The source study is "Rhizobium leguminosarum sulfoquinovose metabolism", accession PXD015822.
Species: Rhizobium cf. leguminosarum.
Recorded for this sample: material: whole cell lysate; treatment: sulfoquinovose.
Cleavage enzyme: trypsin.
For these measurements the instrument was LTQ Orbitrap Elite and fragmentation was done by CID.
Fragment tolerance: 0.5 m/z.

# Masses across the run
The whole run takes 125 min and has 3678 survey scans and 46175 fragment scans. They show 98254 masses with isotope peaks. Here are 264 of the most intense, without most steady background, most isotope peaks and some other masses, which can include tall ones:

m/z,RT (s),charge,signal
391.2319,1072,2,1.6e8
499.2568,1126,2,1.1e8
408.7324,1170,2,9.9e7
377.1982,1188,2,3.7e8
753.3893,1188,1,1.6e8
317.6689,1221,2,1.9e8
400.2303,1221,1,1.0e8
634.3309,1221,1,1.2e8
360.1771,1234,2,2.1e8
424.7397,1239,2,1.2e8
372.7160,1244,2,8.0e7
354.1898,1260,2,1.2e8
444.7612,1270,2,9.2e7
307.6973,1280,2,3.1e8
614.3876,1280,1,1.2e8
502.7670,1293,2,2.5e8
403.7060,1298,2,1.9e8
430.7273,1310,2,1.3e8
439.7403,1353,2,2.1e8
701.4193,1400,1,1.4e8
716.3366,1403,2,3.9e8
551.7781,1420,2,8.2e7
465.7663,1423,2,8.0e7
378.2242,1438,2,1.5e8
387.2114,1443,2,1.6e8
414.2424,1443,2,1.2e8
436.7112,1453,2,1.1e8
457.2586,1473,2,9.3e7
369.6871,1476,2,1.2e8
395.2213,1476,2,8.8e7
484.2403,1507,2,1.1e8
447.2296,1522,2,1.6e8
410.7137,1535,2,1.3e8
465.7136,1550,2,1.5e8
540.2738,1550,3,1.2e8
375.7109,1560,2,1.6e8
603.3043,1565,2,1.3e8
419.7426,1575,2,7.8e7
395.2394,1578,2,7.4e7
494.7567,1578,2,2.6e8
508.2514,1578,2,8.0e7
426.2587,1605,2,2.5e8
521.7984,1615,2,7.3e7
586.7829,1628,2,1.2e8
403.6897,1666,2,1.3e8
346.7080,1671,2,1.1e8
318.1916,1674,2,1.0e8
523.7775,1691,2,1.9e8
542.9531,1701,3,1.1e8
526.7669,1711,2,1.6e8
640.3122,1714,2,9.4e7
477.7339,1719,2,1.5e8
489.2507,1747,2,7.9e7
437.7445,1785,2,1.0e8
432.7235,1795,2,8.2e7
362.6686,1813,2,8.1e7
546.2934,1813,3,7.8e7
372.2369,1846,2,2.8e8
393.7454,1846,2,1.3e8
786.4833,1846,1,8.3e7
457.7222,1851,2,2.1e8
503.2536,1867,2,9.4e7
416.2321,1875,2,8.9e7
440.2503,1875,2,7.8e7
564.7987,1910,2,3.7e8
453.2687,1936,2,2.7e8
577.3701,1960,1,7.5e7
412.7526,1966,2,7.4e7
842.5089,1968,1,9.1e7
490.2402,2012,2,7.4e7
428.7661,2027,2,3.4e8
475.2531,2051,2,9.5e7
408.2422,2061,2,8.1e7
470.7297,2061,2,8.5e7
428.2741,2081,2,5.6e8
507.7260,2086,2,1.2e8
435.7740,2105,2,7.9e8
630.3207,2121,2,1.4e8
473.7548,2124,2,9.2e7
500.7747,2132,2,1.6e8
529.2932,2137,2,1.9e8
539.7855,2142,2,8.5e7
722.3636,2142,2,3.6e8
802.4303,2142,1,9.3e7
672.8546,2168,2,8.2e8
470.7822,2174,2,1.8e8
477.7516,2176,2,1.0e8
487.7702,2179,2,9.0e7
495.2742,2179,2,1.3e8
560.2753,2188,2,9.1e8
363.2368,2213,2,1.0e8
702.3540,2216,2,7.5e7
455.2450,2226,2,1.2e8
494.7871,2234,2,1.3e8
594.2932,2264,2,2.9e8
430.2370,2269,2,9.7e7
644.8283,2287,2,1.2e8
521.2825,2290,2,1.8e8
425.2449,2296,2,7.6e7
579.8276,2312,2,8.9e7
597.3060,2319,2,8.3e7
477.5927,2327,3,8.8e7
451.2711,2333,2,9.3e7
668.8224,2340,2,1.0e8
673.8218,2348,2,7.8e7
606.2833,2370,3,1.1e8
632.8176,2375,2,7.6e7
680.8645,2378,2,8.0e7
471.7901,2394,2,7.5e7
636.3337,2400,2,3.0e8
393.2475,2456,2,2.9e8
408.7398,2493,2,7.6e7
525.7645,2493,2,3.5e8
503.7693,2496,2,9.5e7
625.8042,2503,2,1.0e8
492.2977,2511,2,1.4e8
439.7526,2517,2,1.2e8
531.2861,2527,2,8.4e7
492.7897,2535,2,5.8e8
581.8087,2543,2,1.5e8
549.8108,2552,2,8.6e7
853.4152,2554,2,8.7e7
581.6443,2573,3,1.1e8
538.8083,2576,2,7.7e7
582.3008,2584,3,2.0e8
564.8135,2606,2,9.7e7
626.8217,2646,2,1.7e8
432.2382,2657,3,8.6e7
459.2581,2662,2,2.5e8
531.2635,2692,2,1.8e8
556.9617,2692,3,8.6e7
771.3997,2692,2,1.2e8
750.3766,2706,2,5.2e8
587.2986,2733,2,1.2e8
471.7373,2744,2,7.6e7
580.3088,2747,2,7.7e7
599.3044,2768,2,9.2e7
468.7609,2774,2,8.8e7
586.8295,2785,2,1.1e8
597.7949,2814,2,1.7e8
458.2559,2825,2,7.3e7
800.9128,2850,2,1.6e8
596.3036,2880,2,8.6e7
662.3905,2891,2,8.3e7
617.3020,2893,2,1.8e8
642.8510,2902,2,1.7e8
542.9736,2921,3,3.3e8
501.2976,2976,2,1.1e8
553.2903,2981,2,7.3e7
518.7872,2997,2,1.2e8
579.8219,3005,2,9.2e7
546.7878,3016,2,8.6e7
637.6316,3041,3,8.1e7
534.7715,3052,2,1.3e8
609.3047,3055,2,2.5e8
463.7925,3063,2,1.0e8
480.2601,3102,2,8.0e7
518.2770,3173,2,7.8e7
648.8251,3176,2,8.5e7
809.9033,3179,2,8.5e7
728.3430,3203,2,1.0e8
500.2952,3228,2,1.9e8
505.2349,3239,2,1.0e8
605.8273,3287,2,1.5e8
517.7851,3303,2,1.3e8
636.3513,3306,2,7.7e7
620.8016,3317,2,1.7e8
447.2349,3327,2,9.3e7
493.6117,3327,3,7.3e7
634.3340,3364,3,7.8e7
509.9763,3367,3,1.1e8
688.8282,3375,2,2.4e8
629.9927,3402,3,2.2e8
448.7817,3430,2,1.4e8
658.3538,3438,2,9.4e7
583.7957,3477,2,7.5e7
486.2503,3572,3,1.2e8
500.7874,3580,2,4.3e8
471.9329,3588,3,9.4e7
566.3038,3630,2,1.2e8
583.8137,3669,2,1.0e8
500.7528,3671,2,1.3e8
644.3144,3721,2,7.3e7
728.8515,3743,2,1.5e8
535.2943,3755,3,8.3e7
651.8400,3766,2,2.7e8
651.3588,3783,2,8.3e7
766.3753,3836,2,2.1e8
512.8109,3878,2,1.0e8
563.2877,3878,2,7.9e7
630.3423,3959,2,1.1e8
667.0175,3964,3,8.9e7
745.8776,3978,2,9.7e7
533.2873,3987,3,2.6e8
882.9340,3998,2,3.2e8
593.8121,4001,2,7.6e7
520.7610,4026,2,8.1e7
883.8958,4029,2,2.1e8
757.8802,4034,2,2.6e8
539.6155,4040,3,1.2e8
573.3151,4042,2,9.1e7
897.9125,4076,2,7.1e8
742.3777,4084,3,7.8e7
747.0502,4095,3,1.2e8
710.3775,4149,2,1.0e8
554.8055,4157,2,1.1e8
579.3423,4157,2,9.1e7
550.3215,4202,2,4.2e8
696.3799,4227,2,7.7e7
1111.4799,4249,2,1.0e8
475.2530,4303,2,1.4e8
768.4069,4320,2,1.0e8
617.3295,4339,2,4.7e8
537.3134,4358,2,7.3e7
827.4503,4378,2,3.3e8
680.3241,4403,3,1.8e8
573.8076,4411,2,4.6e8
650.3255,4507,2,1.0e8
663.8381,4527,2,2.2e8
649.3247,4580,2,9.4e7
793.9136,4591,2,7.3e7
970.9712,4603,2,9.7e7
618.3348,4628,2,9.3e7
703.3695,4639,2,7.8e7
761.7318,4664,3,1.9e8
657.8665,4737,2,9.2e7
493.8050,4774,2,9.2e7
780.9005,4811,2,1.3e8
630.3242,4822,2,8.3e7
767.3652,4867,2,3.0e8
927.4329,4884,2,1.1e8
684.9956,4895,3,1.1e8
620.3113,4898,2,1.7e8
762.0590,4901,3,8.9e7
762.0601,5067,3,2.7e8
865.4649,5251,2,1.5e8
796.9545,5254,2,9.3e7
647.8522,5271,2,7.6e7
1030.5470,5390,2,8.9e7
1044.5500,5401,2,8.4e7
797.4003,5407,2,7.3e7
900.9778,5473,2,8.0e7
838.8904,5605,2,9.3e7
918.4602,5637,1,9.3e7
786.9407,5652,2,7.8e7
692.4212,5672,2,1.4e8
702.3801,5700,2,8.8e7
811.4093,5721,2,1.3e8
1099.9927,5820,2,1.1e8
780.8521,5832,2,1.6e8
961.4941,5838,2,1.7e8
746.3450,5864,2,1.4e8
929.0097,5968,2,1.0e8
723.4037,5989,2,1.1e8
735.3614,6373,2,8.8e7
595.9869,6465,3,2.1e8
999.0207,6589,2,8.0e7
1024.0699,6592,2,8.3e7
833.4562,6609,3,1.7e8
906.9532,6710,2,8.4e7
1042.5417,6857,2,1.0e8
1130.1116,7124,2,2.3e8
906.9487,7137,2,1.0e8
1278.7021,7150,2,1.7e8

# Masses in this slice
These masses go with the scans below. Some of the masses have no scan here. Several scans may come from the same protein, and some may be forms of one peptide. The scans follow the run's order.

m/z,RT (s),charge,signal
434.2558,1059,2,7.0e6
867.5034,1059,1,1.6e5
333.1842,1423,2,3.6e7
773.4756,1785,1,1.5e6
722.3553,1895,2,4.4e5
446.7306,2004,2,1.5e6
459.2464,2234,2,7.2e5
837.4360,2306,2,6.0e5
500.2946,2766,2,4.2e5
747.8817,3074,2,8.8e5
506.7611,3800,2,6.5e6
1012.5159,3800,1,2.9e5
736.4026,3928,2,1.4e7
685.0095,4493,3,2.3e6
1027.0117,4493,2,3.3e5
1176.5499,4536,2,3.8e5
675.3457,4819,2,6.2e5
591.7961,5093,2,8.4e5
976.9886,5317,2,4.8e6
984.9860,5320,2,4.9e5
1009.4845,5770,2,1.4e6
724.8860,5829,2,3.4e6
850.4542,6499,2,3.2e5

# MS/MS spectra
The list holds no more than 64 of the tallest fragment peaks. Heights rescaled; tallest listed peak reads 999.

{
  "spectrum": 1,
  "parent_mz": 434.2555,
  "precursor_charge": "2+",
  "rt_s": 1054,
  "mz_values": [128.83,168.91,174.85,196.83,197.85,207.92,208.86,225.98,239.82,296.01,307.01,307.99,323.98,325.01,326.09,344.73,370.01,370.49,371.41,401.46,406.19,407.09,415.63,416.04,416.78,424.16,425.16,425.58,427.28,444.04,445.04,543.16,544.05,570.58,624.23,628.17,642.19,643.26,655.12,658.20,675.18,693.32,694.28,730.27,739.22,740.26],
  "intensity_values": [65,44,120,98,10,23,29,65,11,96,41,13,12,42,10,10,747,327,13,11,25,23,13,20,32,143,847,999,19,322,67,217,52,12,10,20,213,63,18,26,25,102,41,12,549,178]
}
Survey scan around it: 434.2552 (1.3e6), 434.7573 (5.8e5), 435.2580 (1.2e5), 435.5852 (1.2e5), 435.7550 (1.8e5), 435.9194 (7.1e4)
Assigned peaks:
174.85: y1
207.92: b2-18
208.86: b2-17
225.98: b2
307.01: b3-18
325.01: b3
370.01: y7^2
406.19: b4-18
424.16: b4
425.58: precursor-18^2
444.04: y4
445.04: y4 M+1
543.16: y5
544.05: y5 M+1
642.19: y6
643.26: y6 M+1
675.18: b7-18
693.32: b7
694.28: b7 M+1
739.22: y7
740.26: y7 M+1
Best match: KPVVPGDR - 99%

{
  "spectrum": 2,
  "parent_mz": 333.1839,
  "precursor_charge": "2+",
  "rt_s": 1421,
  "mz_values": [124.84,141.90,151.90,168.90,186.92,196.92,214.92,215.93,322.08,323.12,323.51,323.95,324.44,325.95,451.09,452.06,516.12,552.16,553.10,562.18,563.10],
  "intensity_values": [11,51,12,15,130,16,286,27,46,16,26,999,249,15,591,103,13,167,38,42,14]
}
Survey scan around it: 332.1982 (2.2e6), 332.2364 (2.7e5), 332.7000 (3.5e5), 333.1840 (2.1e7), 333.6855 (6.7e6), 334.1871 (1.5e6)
Assigned peaks: no ion series assigned
Best match: not identified

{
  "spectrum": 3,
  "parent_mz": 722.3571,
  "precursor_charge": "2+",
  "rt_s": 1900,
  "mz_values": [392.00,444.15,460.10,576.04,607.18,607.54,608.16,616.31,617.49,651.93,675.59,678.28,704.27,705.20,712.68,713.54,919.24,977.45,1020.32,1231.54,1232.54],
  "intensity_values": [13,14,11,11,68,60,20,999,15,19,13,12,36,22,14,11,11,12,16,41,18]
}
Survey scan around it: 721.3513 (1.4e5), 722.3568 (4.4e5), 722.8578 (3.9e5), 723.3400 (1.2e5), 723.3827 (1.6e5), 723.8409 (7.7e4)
Assigned peaks:
460.10: y4
607.18: y11-18^2
616.31: y11^2
1231.54: y11
1232.54: y11 M+1
Best match: LVPNTDTQDGIDR - 85%

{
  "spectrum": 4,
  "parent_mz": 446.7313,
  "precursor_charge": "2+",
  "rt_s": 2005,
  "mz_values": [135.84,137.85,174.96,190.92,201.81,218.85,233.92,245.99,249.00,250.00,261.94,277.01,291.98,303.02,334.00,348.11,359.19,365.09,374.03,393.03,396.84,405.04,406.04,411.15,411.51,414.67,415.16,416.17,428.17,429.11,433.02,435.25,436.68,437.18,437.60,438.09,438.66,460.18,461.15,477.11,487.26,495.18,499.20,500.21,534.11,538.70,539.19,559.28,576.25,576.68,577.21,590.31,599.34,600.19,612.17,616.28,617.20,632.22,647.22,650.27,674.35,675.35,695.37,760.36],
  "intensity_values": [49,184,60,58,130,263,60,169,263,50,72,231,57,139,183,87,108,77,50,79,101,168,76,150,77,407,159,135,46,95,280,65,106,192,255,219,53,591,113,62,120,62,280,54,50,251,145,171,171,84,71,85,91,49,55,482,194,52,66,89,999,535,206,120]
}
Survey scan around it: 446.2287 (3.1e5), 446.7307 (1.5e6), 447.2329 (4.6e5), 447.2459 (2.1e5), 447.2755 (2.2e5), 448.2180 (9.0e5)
Assigned peaks:
174.96: y1
190.92: a2
218.85: b2
245.99: y2
334.00: b3
359.19: y3
411.15: y7^2
415.16: b4-18
433.02: b4
437.60: precursor-18^2
460.18: y4
461.15: y4 M+1
534.11: b5
559.28: y5
647.22: b6
674.35: y6
675.35: y6 M+1
Best match: AM[Oxidation]DVTLAR - 99%

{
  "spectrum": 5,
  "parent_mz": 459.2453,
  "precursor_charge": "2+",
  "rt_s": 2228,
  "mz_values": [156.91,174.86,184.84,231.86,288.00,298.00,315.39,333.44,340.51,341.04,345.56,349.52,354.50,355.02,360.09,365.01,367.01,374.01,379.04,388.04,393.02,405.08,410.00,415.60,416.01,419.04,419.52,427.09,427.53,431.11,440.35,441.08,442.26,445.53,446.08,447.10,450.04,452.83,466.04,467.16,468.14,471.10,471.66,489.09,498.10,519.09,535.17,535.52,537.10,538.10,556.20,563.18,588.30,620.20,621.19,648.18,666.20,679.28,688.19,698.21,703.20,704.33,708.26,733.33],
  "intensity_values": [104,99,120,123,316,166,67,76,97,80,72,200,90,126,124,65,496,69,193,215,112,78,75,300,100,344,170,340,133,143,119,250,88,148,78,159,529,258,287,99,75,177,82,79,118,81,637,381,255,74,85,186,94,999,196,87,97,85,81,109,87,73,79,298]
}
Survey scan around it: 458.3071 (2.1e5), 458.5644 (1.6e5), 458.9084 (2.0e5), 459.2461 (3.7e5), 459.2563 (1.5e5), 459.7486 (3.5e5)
Assigned peaks:
156.91: a2
298.00: b3
355.02: b4
367.01: y6^2
415.60: y7^2
468.14: b5
563.18: y4
620.20: y5
621.19: y5 M+1
733.33: y6
Best match: SPIGLQM[Oxidation]R - 95%

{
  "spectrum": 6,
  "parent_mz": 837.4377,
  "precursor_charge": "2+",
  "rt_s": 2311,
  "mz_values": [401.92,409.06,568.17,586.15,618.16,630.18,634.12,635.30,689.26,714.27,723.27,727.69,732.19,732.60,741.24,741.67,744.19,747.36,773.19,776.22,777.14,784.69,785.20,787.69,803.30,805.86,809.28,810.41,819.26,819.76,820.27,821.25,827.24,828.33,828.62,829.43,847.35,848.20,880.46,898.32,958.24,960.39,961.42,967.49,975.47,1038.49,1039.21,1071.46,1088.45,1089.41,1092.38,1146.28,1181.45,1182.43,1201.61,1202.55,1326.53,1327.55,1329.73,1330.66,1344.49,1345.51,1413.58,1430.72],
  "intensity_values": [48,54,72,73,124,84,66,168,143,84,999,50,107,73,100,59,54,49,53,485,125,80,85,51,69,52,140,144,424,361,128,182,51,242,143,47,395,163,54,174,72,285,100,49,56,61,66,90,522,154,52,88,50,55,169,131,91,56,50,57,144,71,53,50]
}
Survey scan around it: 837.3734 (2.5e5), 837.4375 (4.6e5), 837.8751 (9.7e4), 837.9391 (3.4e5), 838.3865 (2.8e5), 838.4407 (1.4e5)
Assigned peaks:
568.17: b6-18
586.15: b6
618.16: y6
689.26: y7
714.27: b7
744.19: y15^2
776.22: y8
777.14: y8 M+1
809.28: b8-18
810.41: b8-17
827.24: b8
828.33: precursor-18^2
847.35: y9
848.20: y9 M+1
880.46: b9-18
898.32: b9
960.39: y10
961.42: y10 M+1
967.49: b10-18
1038.49: b11-18
1071.46: y11-17
1088.45: y11
1089.41: y11 M+1
1201.61: y12
1202.55: y12 M+1
1329.73: y13
Best match: VSGTQIQIASASESAPK - 99%

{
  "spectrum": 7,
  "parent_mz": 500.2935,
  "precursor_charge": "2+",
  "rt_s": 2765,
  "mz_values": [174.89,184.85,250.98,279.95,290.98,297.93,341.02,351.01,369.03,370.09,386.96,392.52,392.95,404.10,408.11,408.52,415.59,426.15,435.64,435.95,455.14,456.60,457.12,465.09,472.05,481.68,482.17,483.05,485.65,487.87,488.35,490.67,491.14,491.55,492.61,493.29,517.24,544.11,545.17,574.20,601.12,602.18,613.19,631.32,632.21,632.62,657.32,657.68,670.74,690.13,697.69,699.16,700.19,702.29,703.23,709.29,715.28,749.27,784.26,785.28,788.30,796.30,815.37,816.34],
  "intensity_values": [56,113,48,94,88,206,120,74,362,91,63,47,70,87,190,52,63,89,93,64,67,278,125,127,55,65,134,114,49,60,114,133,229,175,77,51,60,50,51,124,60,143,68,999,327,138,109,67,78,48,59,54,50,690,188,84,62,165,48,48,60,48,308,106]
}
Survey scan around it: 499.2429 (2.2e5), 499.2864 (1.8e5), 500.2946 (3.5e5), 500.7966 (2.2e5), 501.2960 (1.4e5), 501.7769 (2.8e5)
Assigned peaks:
184.85: b2
279.95: b3-18
290.98: y3
297.93: b3
341.02: a4
351.01: b4-18
369.03: b4
370.09: b4 M+1
404.10: y4
408.11: y8^2
456.60: y9^2
482.17: b5
491.14: precursor-18^2
613.19: y6-18
631.32: y6
632.21: y6 M+1
702.29: y7
703.23: y7 M+1
709.29: b7
749.27: b8-17
815.37: y8
816.34: y8 M+1
Best match: SPLALNIGSK - 80%

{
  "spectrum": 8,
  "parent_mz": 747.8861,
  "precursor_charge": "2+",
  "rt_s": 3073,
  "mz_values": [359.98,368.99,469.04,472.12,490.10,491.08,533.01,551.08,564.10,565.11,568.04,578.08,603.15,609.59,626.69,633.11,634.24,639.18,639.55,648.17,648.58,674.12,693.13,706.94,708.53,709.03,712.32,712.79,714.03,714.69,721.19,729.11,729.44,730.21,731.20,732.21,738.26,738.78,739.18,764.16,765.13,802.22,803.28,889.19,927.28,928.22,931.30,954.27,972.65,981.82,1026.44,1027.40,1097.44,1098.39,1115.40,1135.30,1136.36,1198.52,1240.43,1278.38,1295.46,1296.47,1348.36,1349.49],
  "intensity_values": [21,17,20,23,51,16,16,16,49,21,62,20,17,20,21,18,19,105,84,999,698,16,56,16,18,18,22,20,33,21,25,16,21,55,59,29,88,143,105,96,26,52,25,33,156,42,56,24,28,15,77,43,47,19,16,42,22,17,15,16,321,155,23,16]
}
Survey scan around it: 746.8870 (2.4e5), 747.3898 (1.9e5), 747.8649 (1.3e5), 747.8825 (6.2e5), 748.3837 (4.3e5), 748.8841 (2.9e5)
Assigned peaks:
359.98: y3
469.04: b5
490.10: y4-17
491.08: y4-17 M+1
551.08: b6-17
564.10: y5
565.11: y5 M+1
568.04: b6
639.18: y12-18^2
648.17: y12^2
693.13: y6
712.32: y13^2
731.20: b7
732.21: b7 M+1
738.78: precursor-18^2
764.16: y7
765.13: y7 M+1
802.22: b8
803.28: b8 M+1
927.28: y8
928.22: y8 M+1
931.30: b9
1026.44: y9
1027.40: y9 M+1
1097.44: y10
1098.39: y10 M+1
1135.30: b11
1136.36: b11 M+1
1295.46: y12
1296.47: y12 M+1
1348.36: b13
1349.49: b13 M+1
Best match: AQPTAVYAEGFNVK - 90%

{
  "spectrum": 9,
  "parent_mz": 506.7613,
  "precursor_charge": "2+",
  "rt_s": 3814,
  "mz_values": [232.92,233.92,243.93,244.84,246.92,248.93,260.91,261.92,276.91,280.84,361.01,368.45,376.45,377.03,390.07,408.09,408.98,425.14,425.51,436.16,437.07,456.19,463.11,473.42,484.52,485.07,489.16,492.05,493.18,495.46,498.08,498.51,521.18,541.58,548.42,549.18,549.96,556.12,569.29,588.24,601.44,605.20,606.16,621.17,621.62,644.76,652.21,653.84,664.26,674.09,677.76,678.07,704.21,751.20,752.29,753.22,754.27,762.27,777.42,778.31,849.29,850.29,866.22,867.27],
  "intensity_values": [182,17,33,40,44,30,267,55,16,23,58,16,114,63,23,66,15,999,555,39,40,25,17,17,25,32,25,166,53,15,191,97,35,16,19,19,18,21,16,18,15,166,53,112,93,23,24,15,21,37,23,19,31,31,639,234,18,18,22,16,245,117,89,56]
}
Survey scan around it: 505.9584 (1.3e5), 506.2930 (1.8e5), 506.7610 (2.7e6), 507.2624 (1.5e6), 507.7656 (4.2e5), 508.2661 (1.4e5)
Assigned peaks:
232.92: a2
244.84: y2-17
260.91: b2
261.92: y2
361.01: y3
376.45: y6^2
390.07: b3-18
408.09: b3
408.98: b3 M+1
425.14: y7^2
492.05: y4
521.18: b4
605.20: y5
606.16: y5 M+1
652.21: b5
751.20: b6
752.29: y6
753.22: y6 M+1
849.29: y7
850.29: y7 M+1
866.22: b7
867.27: b7 M+1
Best match: YPFLMVDK - 99%

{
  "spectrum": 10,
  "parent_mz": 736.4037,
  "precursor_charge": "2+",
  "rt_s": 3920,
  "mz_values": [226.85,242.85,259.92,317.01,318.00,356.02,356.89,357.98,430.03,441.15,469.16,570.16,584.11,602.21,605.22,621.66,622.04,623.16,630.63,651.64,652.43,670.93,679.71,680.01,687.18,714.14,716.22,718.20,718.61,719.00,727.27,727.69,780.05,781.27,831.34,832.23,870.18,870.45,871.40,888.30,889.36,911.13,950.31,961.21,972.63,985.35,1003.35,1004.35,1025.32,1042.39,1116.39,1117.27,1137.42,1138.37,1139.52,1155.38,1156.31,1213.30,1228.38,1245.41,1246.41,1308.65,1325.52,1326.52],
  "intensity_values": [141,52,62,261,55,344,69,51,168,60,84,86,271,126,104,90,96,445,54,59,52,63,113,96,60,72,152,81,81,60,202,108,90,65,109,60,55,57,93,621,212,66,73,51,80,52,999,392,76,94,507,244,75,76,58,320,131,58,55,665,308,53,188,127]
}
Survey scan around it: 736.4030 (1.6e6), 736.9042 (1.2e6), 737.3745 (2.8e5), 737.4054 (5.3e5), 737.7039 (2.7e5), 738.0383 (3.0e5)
Assigned peaks:
226.85: b2
259.92: y2
317.01: y3
356.02: b3
356.89: b3 M+1
430.03: y4
441.15: a4
469.16: b4
584.11: b5
602.21: y6
623.16: b6-18 or y12^2
679.71: y13^2
716.22: y7
727.27: precursor-18^2
831.34: y8
832.23: y8 M+1
870.18: b8
888.30: y9
889.36: y9 M+1
985.35: y10-18
1003.35: y10
1004.35: y10 M+1
1025.32: b10-17
1042.39: b10
1116.39: y11
1117.27: y11 M+1
1137.42: b11-18
1138.37: b11-17
1139.52: b11-17 M+1
1155.38: b11
1156.31: b11 M+1
1228.38: y12-17
1245.41: y12
1246.41: y12 M+1
1325.52: b13
1326.52: b13 M+1
Best match: IIEIDGDNTAIGIK - 99%

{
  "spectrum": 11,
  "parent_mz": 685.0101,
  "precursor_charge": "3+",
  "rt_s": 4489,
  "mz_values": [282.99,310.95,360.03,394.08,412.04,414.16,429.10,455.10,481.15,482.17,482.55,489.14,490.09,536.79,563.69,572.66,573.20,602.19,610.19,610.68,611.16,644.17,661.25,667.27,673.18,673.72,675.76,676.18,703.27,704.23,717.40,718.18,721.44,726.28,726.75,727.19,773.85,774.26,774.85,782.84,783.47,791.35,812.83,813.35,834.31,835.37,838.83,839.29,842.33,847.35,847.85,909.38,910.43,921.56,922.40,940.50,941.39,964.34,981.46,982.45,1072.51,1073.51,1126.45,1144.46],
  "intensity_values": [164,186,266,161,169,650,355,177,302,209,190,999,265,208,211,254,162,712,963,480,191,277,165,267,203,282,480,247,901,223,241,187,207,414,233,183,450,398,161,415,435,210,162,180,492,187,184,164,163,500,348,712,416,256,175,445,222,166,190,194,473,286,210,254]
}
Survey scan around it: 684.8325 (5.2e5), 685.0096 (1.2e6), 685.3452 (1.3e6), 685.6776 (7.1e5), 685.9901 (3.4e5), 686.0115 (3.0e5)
Assigned peaks:
360.03: y3
429.10: b4
455.10: b9^2
489.14: y4
490.09: y4 M+1
536.79: b10^2
572.66: y9^2
602.19: y5
610.19: b11^2
675.76: b12^2
703.27: y6
704.23: y6 M+1
717.40: b13-18^2
726.28: b13^2
773.85: b14-18^2
782.84: b14^2
813.35: y14^2
834.31: y7
835.37: y7 M+1
847.35: b15^2
909.38: b9
910.43: b9 M+1
964.34: y8-17
981.46: y8
1072.51: b10
1073.51: b10 M+1
1126.45: y9-18
1144.46: y9
Best match: KDGQPGNLVYFMTIENAR - 90%

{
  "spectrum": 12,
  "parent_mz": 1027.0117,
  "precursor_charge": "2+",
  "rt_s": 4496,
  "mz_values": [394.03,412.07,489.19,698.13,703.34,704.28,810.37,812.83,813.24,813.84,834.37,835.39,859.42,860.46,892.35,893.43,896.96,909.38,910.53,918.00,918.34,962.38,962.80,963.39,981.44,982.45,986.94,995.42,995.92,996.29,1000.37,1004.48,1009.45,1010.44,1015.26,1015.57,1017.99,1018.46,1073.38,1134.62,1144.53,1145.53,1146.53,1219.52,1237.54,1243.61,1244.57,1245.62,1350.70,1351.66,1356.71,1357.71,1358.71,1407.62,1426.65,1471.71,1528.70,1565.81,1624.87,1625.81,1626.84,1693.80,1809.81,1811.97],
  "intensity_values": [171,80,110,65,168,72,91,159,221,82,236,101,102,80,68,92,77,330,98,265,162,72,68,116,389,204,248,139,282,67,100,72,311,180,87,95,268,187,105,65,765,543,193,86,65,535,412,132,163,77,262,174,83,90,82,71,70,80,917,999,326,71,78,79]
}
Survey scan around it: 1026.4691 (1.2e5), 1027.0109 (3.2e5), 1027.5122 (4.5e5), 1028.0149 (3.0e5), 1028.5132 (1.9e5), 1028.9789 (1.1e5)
Same neutral mass as scan 11, at another charge and at about the same time. Shared peaks include scan 11's b9, y4, y6, y7, y8, y9 and y14^2.
Assigned peaks:
412.07: b4-17
489.19: y4
703.34: y6
704.28: y6 M+1
810.37: b8
813.24: y14^2
834.37: y7
835.39: y7 M+1
892.35: b9-17
909.38: b9
910.53: b9 M+1
962.80: y17^2
981.44: y8
982.45: y8 M+1
1017.99: precursor-18^2
1144.53: y9
1145.53: y9 M+1
1219.52: b11
1243.61: y10
1244.57: y10 M+1
1350.70: b12
1351.66: b12 M+1
1356.71: y11
1357.71: y11 M+1
1624.87: y14
1625.81: y14 M+1
1693.80: b15
1809.81: y16
Best match: KDGQPGNLVYFMTIENAR - 99%

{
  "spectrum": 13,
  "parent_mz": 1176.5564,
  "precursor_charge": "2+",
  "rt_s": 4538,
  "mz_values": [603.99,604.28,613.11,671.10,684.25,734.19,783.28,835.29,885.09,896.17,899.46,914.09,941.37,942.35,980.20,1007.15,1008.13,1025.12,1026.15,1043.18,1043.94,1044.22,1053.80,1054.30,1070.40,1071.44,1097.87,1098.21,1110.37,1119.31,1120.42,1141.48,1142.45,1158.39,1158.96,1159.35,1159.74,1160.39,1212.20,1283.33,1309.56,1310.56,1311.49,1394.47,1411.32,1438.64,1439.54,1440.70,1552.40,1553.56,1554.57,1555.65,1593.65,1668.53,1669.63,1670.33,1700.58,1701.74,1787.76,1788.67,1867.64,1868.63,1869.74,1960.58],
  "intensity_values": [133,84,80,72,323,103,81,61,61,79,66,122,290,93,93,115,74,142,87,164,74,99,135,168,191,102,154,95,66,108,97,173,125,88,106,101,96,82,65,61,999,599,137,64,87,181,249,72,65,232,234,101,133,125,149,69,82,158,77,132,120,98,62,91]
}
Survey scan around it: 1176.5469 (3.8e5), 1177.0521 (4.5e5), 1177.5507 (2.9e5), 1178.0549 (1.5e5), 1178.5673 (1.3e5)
Assigned peaks:
613.11: y6
684.25: y7
783.28: y8
896.17: b9-18
914.09: b9
941.37: y10
942.35: y10 M+1
1043.18: b10
1053.80: y21^2
1070.40: y11
1071.44: y11 M+1
1097.87: y22^2
1141.48: y12
1142.45: y12 M+1
1309.56: y14
1310.56: y14 M+1
1394.47: b14-17
1411.32: b14
1438.64: y15
1552.40: b16-17
1553.56: y16
1554.57: y16 M+1
1668.53: b17
1669.63: b17 M+1
1700.58: y17
1787.76: y18
1867.64: b19
1868.63: b19 M+1
Best match: SASFGDSFDEPAAESAVAQGLPAK - 99%

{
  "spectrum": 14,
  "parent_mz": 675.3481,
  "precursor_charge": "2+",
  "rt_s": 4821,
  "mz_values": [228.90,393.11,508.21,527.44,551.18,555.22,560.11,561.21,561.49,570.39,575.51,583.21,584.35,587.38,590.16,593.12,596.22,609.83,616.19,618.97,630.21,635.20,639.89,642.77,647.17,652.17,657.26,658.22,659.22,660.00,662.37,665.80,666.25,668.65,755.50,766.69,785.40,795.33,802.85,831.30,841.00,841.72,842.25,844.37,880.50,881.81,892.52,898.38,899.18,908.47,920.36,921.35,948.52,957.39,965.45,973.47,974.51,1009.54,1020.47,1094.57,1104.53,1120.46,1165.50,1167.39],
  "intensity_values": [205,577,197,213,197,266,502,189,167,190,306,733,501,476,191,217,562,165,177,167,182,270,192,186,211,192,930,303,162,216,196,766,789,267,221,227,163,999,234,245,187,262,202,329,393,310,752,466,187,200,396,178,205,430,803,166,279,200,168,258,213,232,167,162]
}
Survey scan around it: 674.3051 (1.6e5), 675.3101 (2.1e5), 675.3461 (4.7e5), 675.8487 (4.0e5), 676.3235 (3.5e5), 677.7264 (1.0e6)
Assigned peaks:
393.11: y3
555.22: b6
583.21: y10^2
618.97: y11^2
635.20: y5
666.25: precursor-18^2
795.33: y6
844.37: b8
908.47: y7
957.39: b9
965.45: y8
1094.57: y9
1104.53: b10
1165.50: y10
Best match: LAAEGLC[Carbamidomethyl]ELFAR - 99%

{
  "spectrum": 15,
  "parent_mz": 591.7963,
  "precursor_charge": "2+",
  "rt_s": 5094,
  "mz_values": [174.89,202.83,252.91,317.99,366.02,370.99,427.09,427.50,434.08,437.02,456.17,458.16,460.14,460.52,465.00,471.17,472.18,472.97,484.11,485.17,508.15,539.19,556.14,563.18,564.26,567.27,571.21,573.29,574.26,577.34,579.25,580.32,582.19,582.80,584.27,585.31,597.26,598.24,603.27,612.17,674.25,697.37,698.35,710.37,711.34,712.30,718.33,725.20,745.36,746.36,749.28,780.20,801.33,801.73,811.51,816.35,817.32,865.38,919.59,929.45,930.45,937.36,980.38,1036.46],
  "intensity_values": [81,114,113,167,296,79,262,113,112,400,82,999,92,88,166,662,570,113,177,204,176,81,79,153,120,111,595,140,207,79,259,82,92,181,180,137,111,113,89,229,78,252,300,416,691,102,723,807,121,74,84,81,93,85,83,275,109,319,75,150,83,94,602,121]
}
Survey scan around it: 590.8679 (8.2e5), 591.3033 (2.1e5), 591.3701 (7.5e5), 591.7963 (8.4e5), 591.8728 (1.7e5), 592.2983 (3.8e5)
Assigned peaks:
317.99: b3
458.16: y4
465.00: b4
556.14: y9^2
571.21: y5
582.80: precursor-18^2
612.17: b5
718.33: y6
725.20: b6
865.38: y7
937.36: b8
980.38: y8
1036.46: b9
Best match: AMDFFIPDVK - 99%

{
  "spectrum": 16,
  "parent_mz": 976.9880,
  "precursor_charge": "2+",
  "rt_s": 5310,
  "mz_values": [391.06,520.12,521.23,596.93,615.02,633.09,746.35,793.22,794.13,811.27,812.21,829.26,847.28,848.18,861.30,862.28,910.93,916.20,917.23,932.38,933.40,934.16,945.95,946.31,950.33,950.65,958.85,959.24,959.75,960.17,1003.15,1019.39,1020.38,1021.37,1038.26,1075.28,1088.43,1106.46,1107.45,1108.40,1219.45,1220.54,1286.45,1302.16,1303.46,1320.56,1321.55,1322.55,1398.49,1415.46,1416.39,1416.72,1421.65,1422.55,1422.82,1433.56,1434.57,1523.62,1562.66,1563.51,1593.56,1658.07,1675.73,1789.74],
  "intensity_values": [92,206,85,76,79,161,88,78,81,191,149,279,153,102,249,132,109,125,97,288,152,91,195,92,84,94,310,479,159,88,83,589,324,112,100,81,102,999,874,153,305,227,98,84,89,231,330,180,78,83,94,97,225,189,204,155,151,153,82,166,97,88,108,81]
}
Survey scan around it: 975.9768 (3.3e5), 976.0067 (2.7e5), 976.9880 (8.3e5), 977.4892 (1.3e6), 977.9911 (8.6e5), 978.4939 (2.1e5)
Assigned peaks:
391.06: y3
520.12: y4
521.23: y4 M+1
615.02: b6-18
633.09: b6
746.35: y6
829.26: b8-18
847.28: b8
848.18: b8 M+1
861.30: y7
862.28: y7 M+1
916.20: b9-18
932.38: y8
933.40: y8 M+1
1019.39: y9
1020.38: y9 M+1
1021.37: b10
1088.43: y10-18
1106.46: y10
1107.45: y10 M+1
1219.45: y11
1220.54: y11 M+1
1303.46: y12-17 or b13-17
1320.56: y12
1415.46: b14-18
1421.65: y13
1422.55: y13 M+1
1433.56: b14
1434.57: b14 M+1
1562.66: b15
1593.56: y15
1675.73: b16
Best match: TEEATTTLSSADIIEIMK - 99%

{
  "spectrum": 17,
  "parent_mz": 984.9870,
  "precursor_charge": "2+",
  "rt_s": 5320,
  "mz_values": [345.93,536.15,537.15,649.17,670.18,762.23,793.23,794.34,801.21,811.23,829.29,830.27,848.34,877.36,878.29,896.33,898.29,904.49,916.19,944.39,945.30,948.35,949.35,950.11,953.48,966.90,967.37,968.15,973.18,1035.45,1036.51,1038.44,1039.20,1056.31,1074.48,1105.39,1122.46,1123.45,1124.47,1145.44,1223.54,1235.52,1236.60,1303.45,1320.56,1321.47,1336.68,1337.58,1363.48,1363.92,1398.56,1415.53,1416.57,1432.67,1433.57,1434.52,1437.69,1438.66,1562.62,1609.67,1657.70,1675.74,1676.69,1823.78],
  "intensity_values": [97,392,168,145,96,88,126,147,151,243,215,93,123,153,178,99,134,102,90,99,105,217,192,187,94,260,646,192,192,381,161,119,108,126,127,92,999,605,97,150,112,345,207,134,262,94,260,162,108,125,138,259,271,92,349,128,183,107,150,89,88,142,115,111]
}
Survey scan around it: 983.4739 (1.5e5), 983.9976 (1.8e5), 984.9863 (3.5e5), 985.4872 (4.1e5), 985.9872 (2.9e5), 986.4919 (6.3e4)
Compared with scan 16, this peptide measures about 16.00 Da heavier. Recurring here: scan 16's b14, b15 and b16. Shifted by that mass: scan 16's y4 to 536.15, y6 to 762.23, y7 to 877.36, y8 to 948.35, y9 to 1035.45.
Assigned peaks:
536.15: y4
537.15: y4 M+1
649.17: y5
762.23: y6
829.29: b8-18
830.27: b8-18 M+1
877.36: y7
948.35: y8
1035.45: y9
1036.51: y9 M+1
1074.48: b11-18
1122.46: y10
1123.45: y10 M+1
1235.52: y11
1236.60: y11 M+1
1320.56: b13
1321.47: b13 M+1
1336.68: y12
1337.58: y12 M+1
1415.53: b14-18
1433.57: b14
1434.52: b14 M+1
1437.69: y13
1438.66: y13 M+1
1562.62: b15
1609.67: y15
1657.70: b16-18
1675.74: b16
1676.69: b16 M+1
Best match: TEEATTTLSSADIIEIM[Oxidation]K - 99%

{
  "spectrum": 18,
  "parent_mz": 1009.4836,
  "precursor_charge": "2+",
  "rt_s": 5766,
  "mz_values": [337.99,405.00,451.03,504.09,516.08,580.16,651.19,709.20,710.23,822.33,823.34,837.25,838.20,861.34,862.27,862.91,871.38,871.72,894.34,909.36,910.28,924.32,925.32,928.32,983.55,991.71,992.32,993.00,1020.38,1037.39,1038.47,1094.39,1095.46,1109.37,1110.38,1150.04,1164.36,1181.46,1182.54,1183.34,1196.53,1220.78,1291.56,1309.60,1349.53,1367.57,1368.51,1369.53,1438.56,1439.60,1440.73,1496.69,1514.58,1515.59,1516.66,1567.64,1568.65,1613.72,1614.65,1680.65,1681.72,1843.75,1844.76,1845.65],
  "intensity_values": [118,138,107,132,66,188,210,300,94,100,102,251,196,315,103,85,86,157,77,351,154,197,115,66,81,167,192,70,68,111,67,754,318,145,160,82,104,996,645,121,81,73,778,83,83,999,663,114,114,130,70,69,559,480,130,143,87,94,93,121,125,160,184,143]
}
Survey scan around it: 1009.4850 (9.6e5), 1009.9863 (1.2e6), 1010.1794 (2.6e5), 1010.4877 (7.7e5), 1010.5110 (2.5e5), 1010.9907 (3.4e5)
Assigned peaks:
337.99: y2
405.00: b3
451.03: y3
504.09: b4
580.16: y4
651.19: b5
709.20: y5
710.23: y5 M+1
822.33: y6
837.25: b6
871.38: y14^2
909.36: y7
910.28: y7 M+1
924.32: b7
925.32: b7 M+1
1020.38: y8-17
1037.39: y8
1038.47: y8 M+1
1094.39: y9
1095.46: y9 M+1
1109.37: b9
1164.36: y10-17
1181.46: y10
1182.54: y10 M+1
1196.53: b10
1291.56: b11-18
1309.60: b11
1349.53: y11-18
1367.57: y11
1368.51: y11 M+1
1438.56: b12
1496.69: y12-18
1514.58: y12
1515.59: y12 M+1
1567.64: b13
1568.65: b13 M+1
1613.72: y13
1614.65: y13 M+1
1680.65: b14
1681.72: b14 M+1
1843.75: b15
1844.76: b15 M+1
Best match: FEQVFWSGQSLEELYR - 99%

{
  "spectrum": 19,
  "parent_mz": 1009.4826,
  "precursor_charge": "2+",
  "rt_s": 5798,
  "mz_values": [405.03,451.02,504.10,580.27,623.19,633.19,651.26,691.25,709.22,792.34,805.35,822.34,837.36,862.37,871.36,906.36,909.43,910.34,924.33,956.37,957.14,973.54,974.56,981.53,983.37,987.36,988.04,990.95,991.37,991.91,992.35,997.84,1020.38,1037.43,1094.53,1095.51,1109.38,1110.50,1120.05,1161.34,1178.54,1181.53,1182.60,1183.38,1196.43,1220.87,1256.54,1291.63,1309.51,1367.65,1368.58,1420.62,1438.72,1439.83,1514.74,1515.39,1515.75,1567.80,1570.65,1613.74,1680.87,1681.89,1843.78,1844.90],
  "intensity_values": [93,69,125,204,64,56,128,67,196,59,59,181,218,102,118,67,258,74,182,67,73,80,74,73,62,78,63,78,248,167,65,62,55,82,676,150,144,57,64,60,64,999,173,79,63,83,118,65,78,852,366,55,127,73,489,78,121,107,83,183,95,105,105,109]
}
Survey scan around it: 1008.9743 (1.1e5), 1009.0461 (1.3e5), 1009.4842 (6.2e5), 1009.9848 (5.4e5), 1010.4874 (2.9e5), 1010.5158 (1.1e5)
Same precursor as scan 18. The peaks in common include scan 18's y7, y8, y9, y10, y11, y12, y13 and y14^2.
Assigned peaks:
405.03: b3
504.10: b4
580.27: y4
623.19: a5
633.19: b5-18
651.26: b5
691.25: y5-18
709.22: y5
805.35: y6-17
822.34: y6
837.36: b6
862.37: y14-18^2
871.36: y14^2
906.36: b7-18
909.43: y7
910.34: y7 M+1
924.33: b7
981.53: b8
1020.38: y8-17
1037.43: y8
1094.53: y9
1095.51: y9 M+1
1109.38: b9
1110.50: b9 M+1
1178.54: b10-18
1181.53: y10
1182.60: y10 M+1
1196.43: b10
1291.63: b11-18
1309.51: b11
1367.65: y11
1368.58: y11 M+1
1420.62: b12-18
1438.72: b12
1439.83: b12 M+1
1514.74: y12
1567.80: b13
1613.74: y13
1680.87: b14
1681.89: b14 M+1
1843.78: b15
1844.90: b15 M+1
Best match: FEQVFWSGQSLEELYR - 99%

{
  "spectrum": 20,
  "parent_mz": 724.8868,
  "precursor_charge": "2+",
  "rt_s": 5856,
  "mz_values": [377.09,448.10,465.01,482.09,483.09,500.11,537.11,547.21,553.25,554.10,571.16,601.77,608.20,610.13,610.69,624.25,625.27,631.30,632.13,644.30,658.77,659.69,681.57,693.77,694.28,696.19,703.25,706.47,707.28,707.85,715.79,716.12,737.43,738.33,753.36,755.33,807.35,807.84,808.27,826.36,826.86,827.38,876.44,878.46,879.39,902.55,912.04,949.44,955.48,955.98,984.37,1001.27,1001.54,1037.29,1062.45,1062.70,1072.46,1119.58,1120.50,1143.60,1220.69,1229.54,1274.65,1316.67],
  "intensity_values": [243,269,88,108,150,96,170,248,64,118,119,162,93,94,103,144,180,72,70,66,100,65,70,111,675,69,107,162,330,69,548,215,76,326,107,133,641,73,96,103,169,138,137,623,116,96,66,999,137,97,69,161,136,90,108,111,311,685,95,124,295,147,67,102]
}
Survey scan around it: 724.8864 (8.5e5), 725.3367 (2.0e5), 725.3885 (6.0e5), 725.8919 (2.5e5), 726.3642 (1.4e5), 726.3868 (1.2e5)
Assigned peaks:
377.09: y3
448.10: y4
482.09: b5-18
483.09: b5-17
500.11: b5
547.21: y5
553.25: b6-18
554.10: b6-17
571.16: b6
610.69: y12^2
624.25: b7-18
625.27: b7-17
694.28: y6
715.79: precursor-18^2
737.43: b8-18
738.33: b8-17
755.33: b8
807.35: y7
878.46: y8
879.39: y8 M+1
949.44: y9
984.37: b10-17
1001.54: b10
1062.45: y10
1072.46: b11
1119.58: y11
1120.50: y11 M+1
1143.60: b12
1220.69: y12
1274.65: b13
1316.67: y13-18
Best match: NNTGLAAIFVAAMR - 99%

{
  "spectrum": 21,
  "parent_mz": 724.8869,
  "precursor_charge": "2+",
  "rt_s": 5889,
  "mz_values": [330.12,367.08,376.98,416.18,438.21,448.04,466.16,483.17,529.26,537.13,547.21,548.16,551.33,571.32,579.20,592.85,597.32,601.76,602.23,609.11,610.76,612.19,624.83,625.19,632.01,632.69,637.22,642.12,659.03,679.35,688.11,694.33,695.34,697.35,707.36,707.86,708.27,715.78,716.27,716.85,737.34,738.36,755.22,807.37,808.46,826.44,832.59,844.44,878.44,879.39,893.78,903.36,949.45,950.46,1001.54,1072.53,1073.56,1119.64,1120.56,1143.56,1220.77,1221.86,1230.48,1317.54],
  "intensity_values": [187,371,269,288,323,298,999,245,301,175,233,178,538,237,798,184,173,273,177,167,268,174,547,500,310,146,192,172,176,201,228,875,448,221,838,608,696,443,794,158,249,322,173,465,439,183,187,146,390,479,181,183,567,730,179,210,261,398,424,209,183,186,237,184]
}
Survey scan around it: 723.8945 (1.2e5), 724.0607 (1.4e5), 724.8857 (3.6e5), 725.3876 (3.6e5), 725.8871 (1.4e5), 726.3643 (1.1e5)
Same precursor as scan 20. Recurring here: scan 20's y5, y6, y7, y8, y9, y11, y12 and y12^2.
Assigned peaks:
330.12: b3
448.04: y4
483.17: b5-17
529.26: y5-18
547.21: y5
571.32: b6
610.76: y12^2
694.33: y6
695.34: y6 M+1
715.78: precursor-18^2
737.34: b8-18
738.36: b8-17
755.22: b8
807.37: y7
878.44: y8
949.45: y9
1001.54: b10
1072.53: b11
1119.64: y11
1143.56: b12
1220.77: y12
Best match: NNTGLAAIFVAAMR - 99%

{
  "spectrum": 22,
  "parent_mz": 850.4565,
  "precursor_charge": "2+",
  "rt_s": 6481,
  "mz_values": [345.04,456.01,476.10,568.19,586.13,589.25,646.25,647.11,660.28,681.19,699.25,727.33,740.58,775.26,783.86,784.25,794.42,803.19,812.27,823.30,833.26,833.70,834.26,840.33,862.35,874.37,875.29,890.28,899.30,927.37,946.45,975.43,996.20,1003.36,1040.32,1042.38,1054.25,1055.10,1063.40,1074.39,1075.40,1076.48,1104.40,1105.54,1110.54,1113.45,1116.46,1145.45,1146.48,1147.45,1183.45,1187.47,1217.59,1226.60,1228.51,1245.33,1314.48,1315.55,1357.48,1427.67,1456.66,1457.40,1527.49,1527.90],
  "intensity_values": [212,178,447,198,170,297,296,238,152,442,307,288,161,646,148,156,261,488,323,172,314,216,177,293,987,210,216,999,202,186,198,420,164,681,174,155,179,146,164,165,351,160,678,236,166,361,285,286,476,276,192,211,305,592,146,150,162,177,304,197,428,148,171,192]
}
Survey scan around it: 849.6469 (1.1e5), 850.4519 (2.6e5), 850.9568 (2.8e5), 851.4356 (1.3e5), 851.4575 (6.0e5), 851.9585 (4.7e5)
Assigned peaks:
456.01: b5
589.25: y5
646.25: y6
727.33: a8
874.37: y8
927.37: y9-18
1054.25: b11
1055.10: b11 M+1
1074.39: y10
1145.45: y11
1357.48: y13
Best match: VDGALVAEADIGAMIVR - 90%

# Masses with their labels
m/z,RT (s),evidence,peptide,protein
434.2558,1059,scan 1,KPVVPGDR,fabZ
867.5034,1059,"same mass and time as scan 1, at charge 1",KPVVPGDR,fabZ
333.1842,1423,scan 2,no label,-
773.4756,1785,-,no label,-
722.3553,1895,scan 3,LVPNTDTQDGIDR,Zinc-ribbon domain-containing protein (A0A444IN49)
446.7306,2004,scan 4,AM[Oxidation]DVTLAR,tolQ
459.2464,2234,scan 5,SPIGLQM[Oxidation]R,tolQ
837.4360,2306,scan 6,VSGTQIQIASASESAPK,Murein endopeptidase K (A0A179BGF4)
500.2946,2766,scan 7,SPLALNIGSK (uncertain),"NAD-dependent epimerase/dehydratase family protein (A0A7K3VJS2), if the peptide is right"
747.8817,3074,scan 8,AQPTAVYAEGFNVK,Murein endopeptidase K (A0A179BGF4)
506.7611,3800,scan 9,YPFLMVDK,fabZ
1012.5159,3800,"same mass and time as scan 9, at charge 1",YPFLMVDK,fabZ
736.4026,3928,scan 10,IIEIDGDNTAIGIK,fabZ
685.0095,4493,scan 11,KDGQPGNLVYFMTIENAR,fabZ
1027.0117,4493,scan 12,KDGQPGNLVYFMTIENAR,fabZ
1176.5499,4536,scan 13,SASFGDSFDEPAAESAVAQGLPAK,Murein endopeptidase K (A0A179BGF4)
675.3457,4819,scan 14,LAAEGLC[Carbamidomethyl]ELFAR,NAD-dependent epimerase/dehydratase family protein (A0A7K3VJS2)
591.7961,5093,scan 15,AMDFFIPDVK,Murein endopeptidase K (A0A179BGF4)
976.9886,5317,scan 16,TEEATTTLSSADIIEIMK,fabZ
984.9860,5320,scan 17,TEEATTTLSSADIIEIM[Oxidation]K,fabZ
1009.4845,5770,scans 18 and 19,FEQVFWSGQSLEELYR,tolQ
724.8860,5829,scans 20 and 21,NNTGLAAIFVAAMR,tolQ
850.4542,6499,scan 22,VDGALVAEADIGAMIVR,fabZ

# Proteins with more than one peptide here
- Scans 1, 9, 10, 11, 12, 16, 17 and 22: 6 peptides of 3-hydroxyacyl-[acyl-carrier-protein] dehydratase FabZ (fabZ, A0A1S9G8E8, Rhizobium laguerreae). These scans cover residues 2-19, 25-46, 85-102, 105-112 and 135-151 of its 155 residues.
- Scans 4, 5, 18, 19, 20 and 21: 4 peptides of Tol-Pal system protein TolQ (tolQ, A0A1S9GLD3, Rhizobium laguerreae). These scans cover residues 61-76, 82-95, 107-114 and 118-125 of its 239 residues.
- Scans 6, 8, 13 and 15: 4 peptides of Murein endopeptidase K (A4U53_05345, A0A179BGF4, Rhizobium leguminosarum). These scans cover residues 158-167, 245-261, 493-516 and 575-588 of its 613 residues.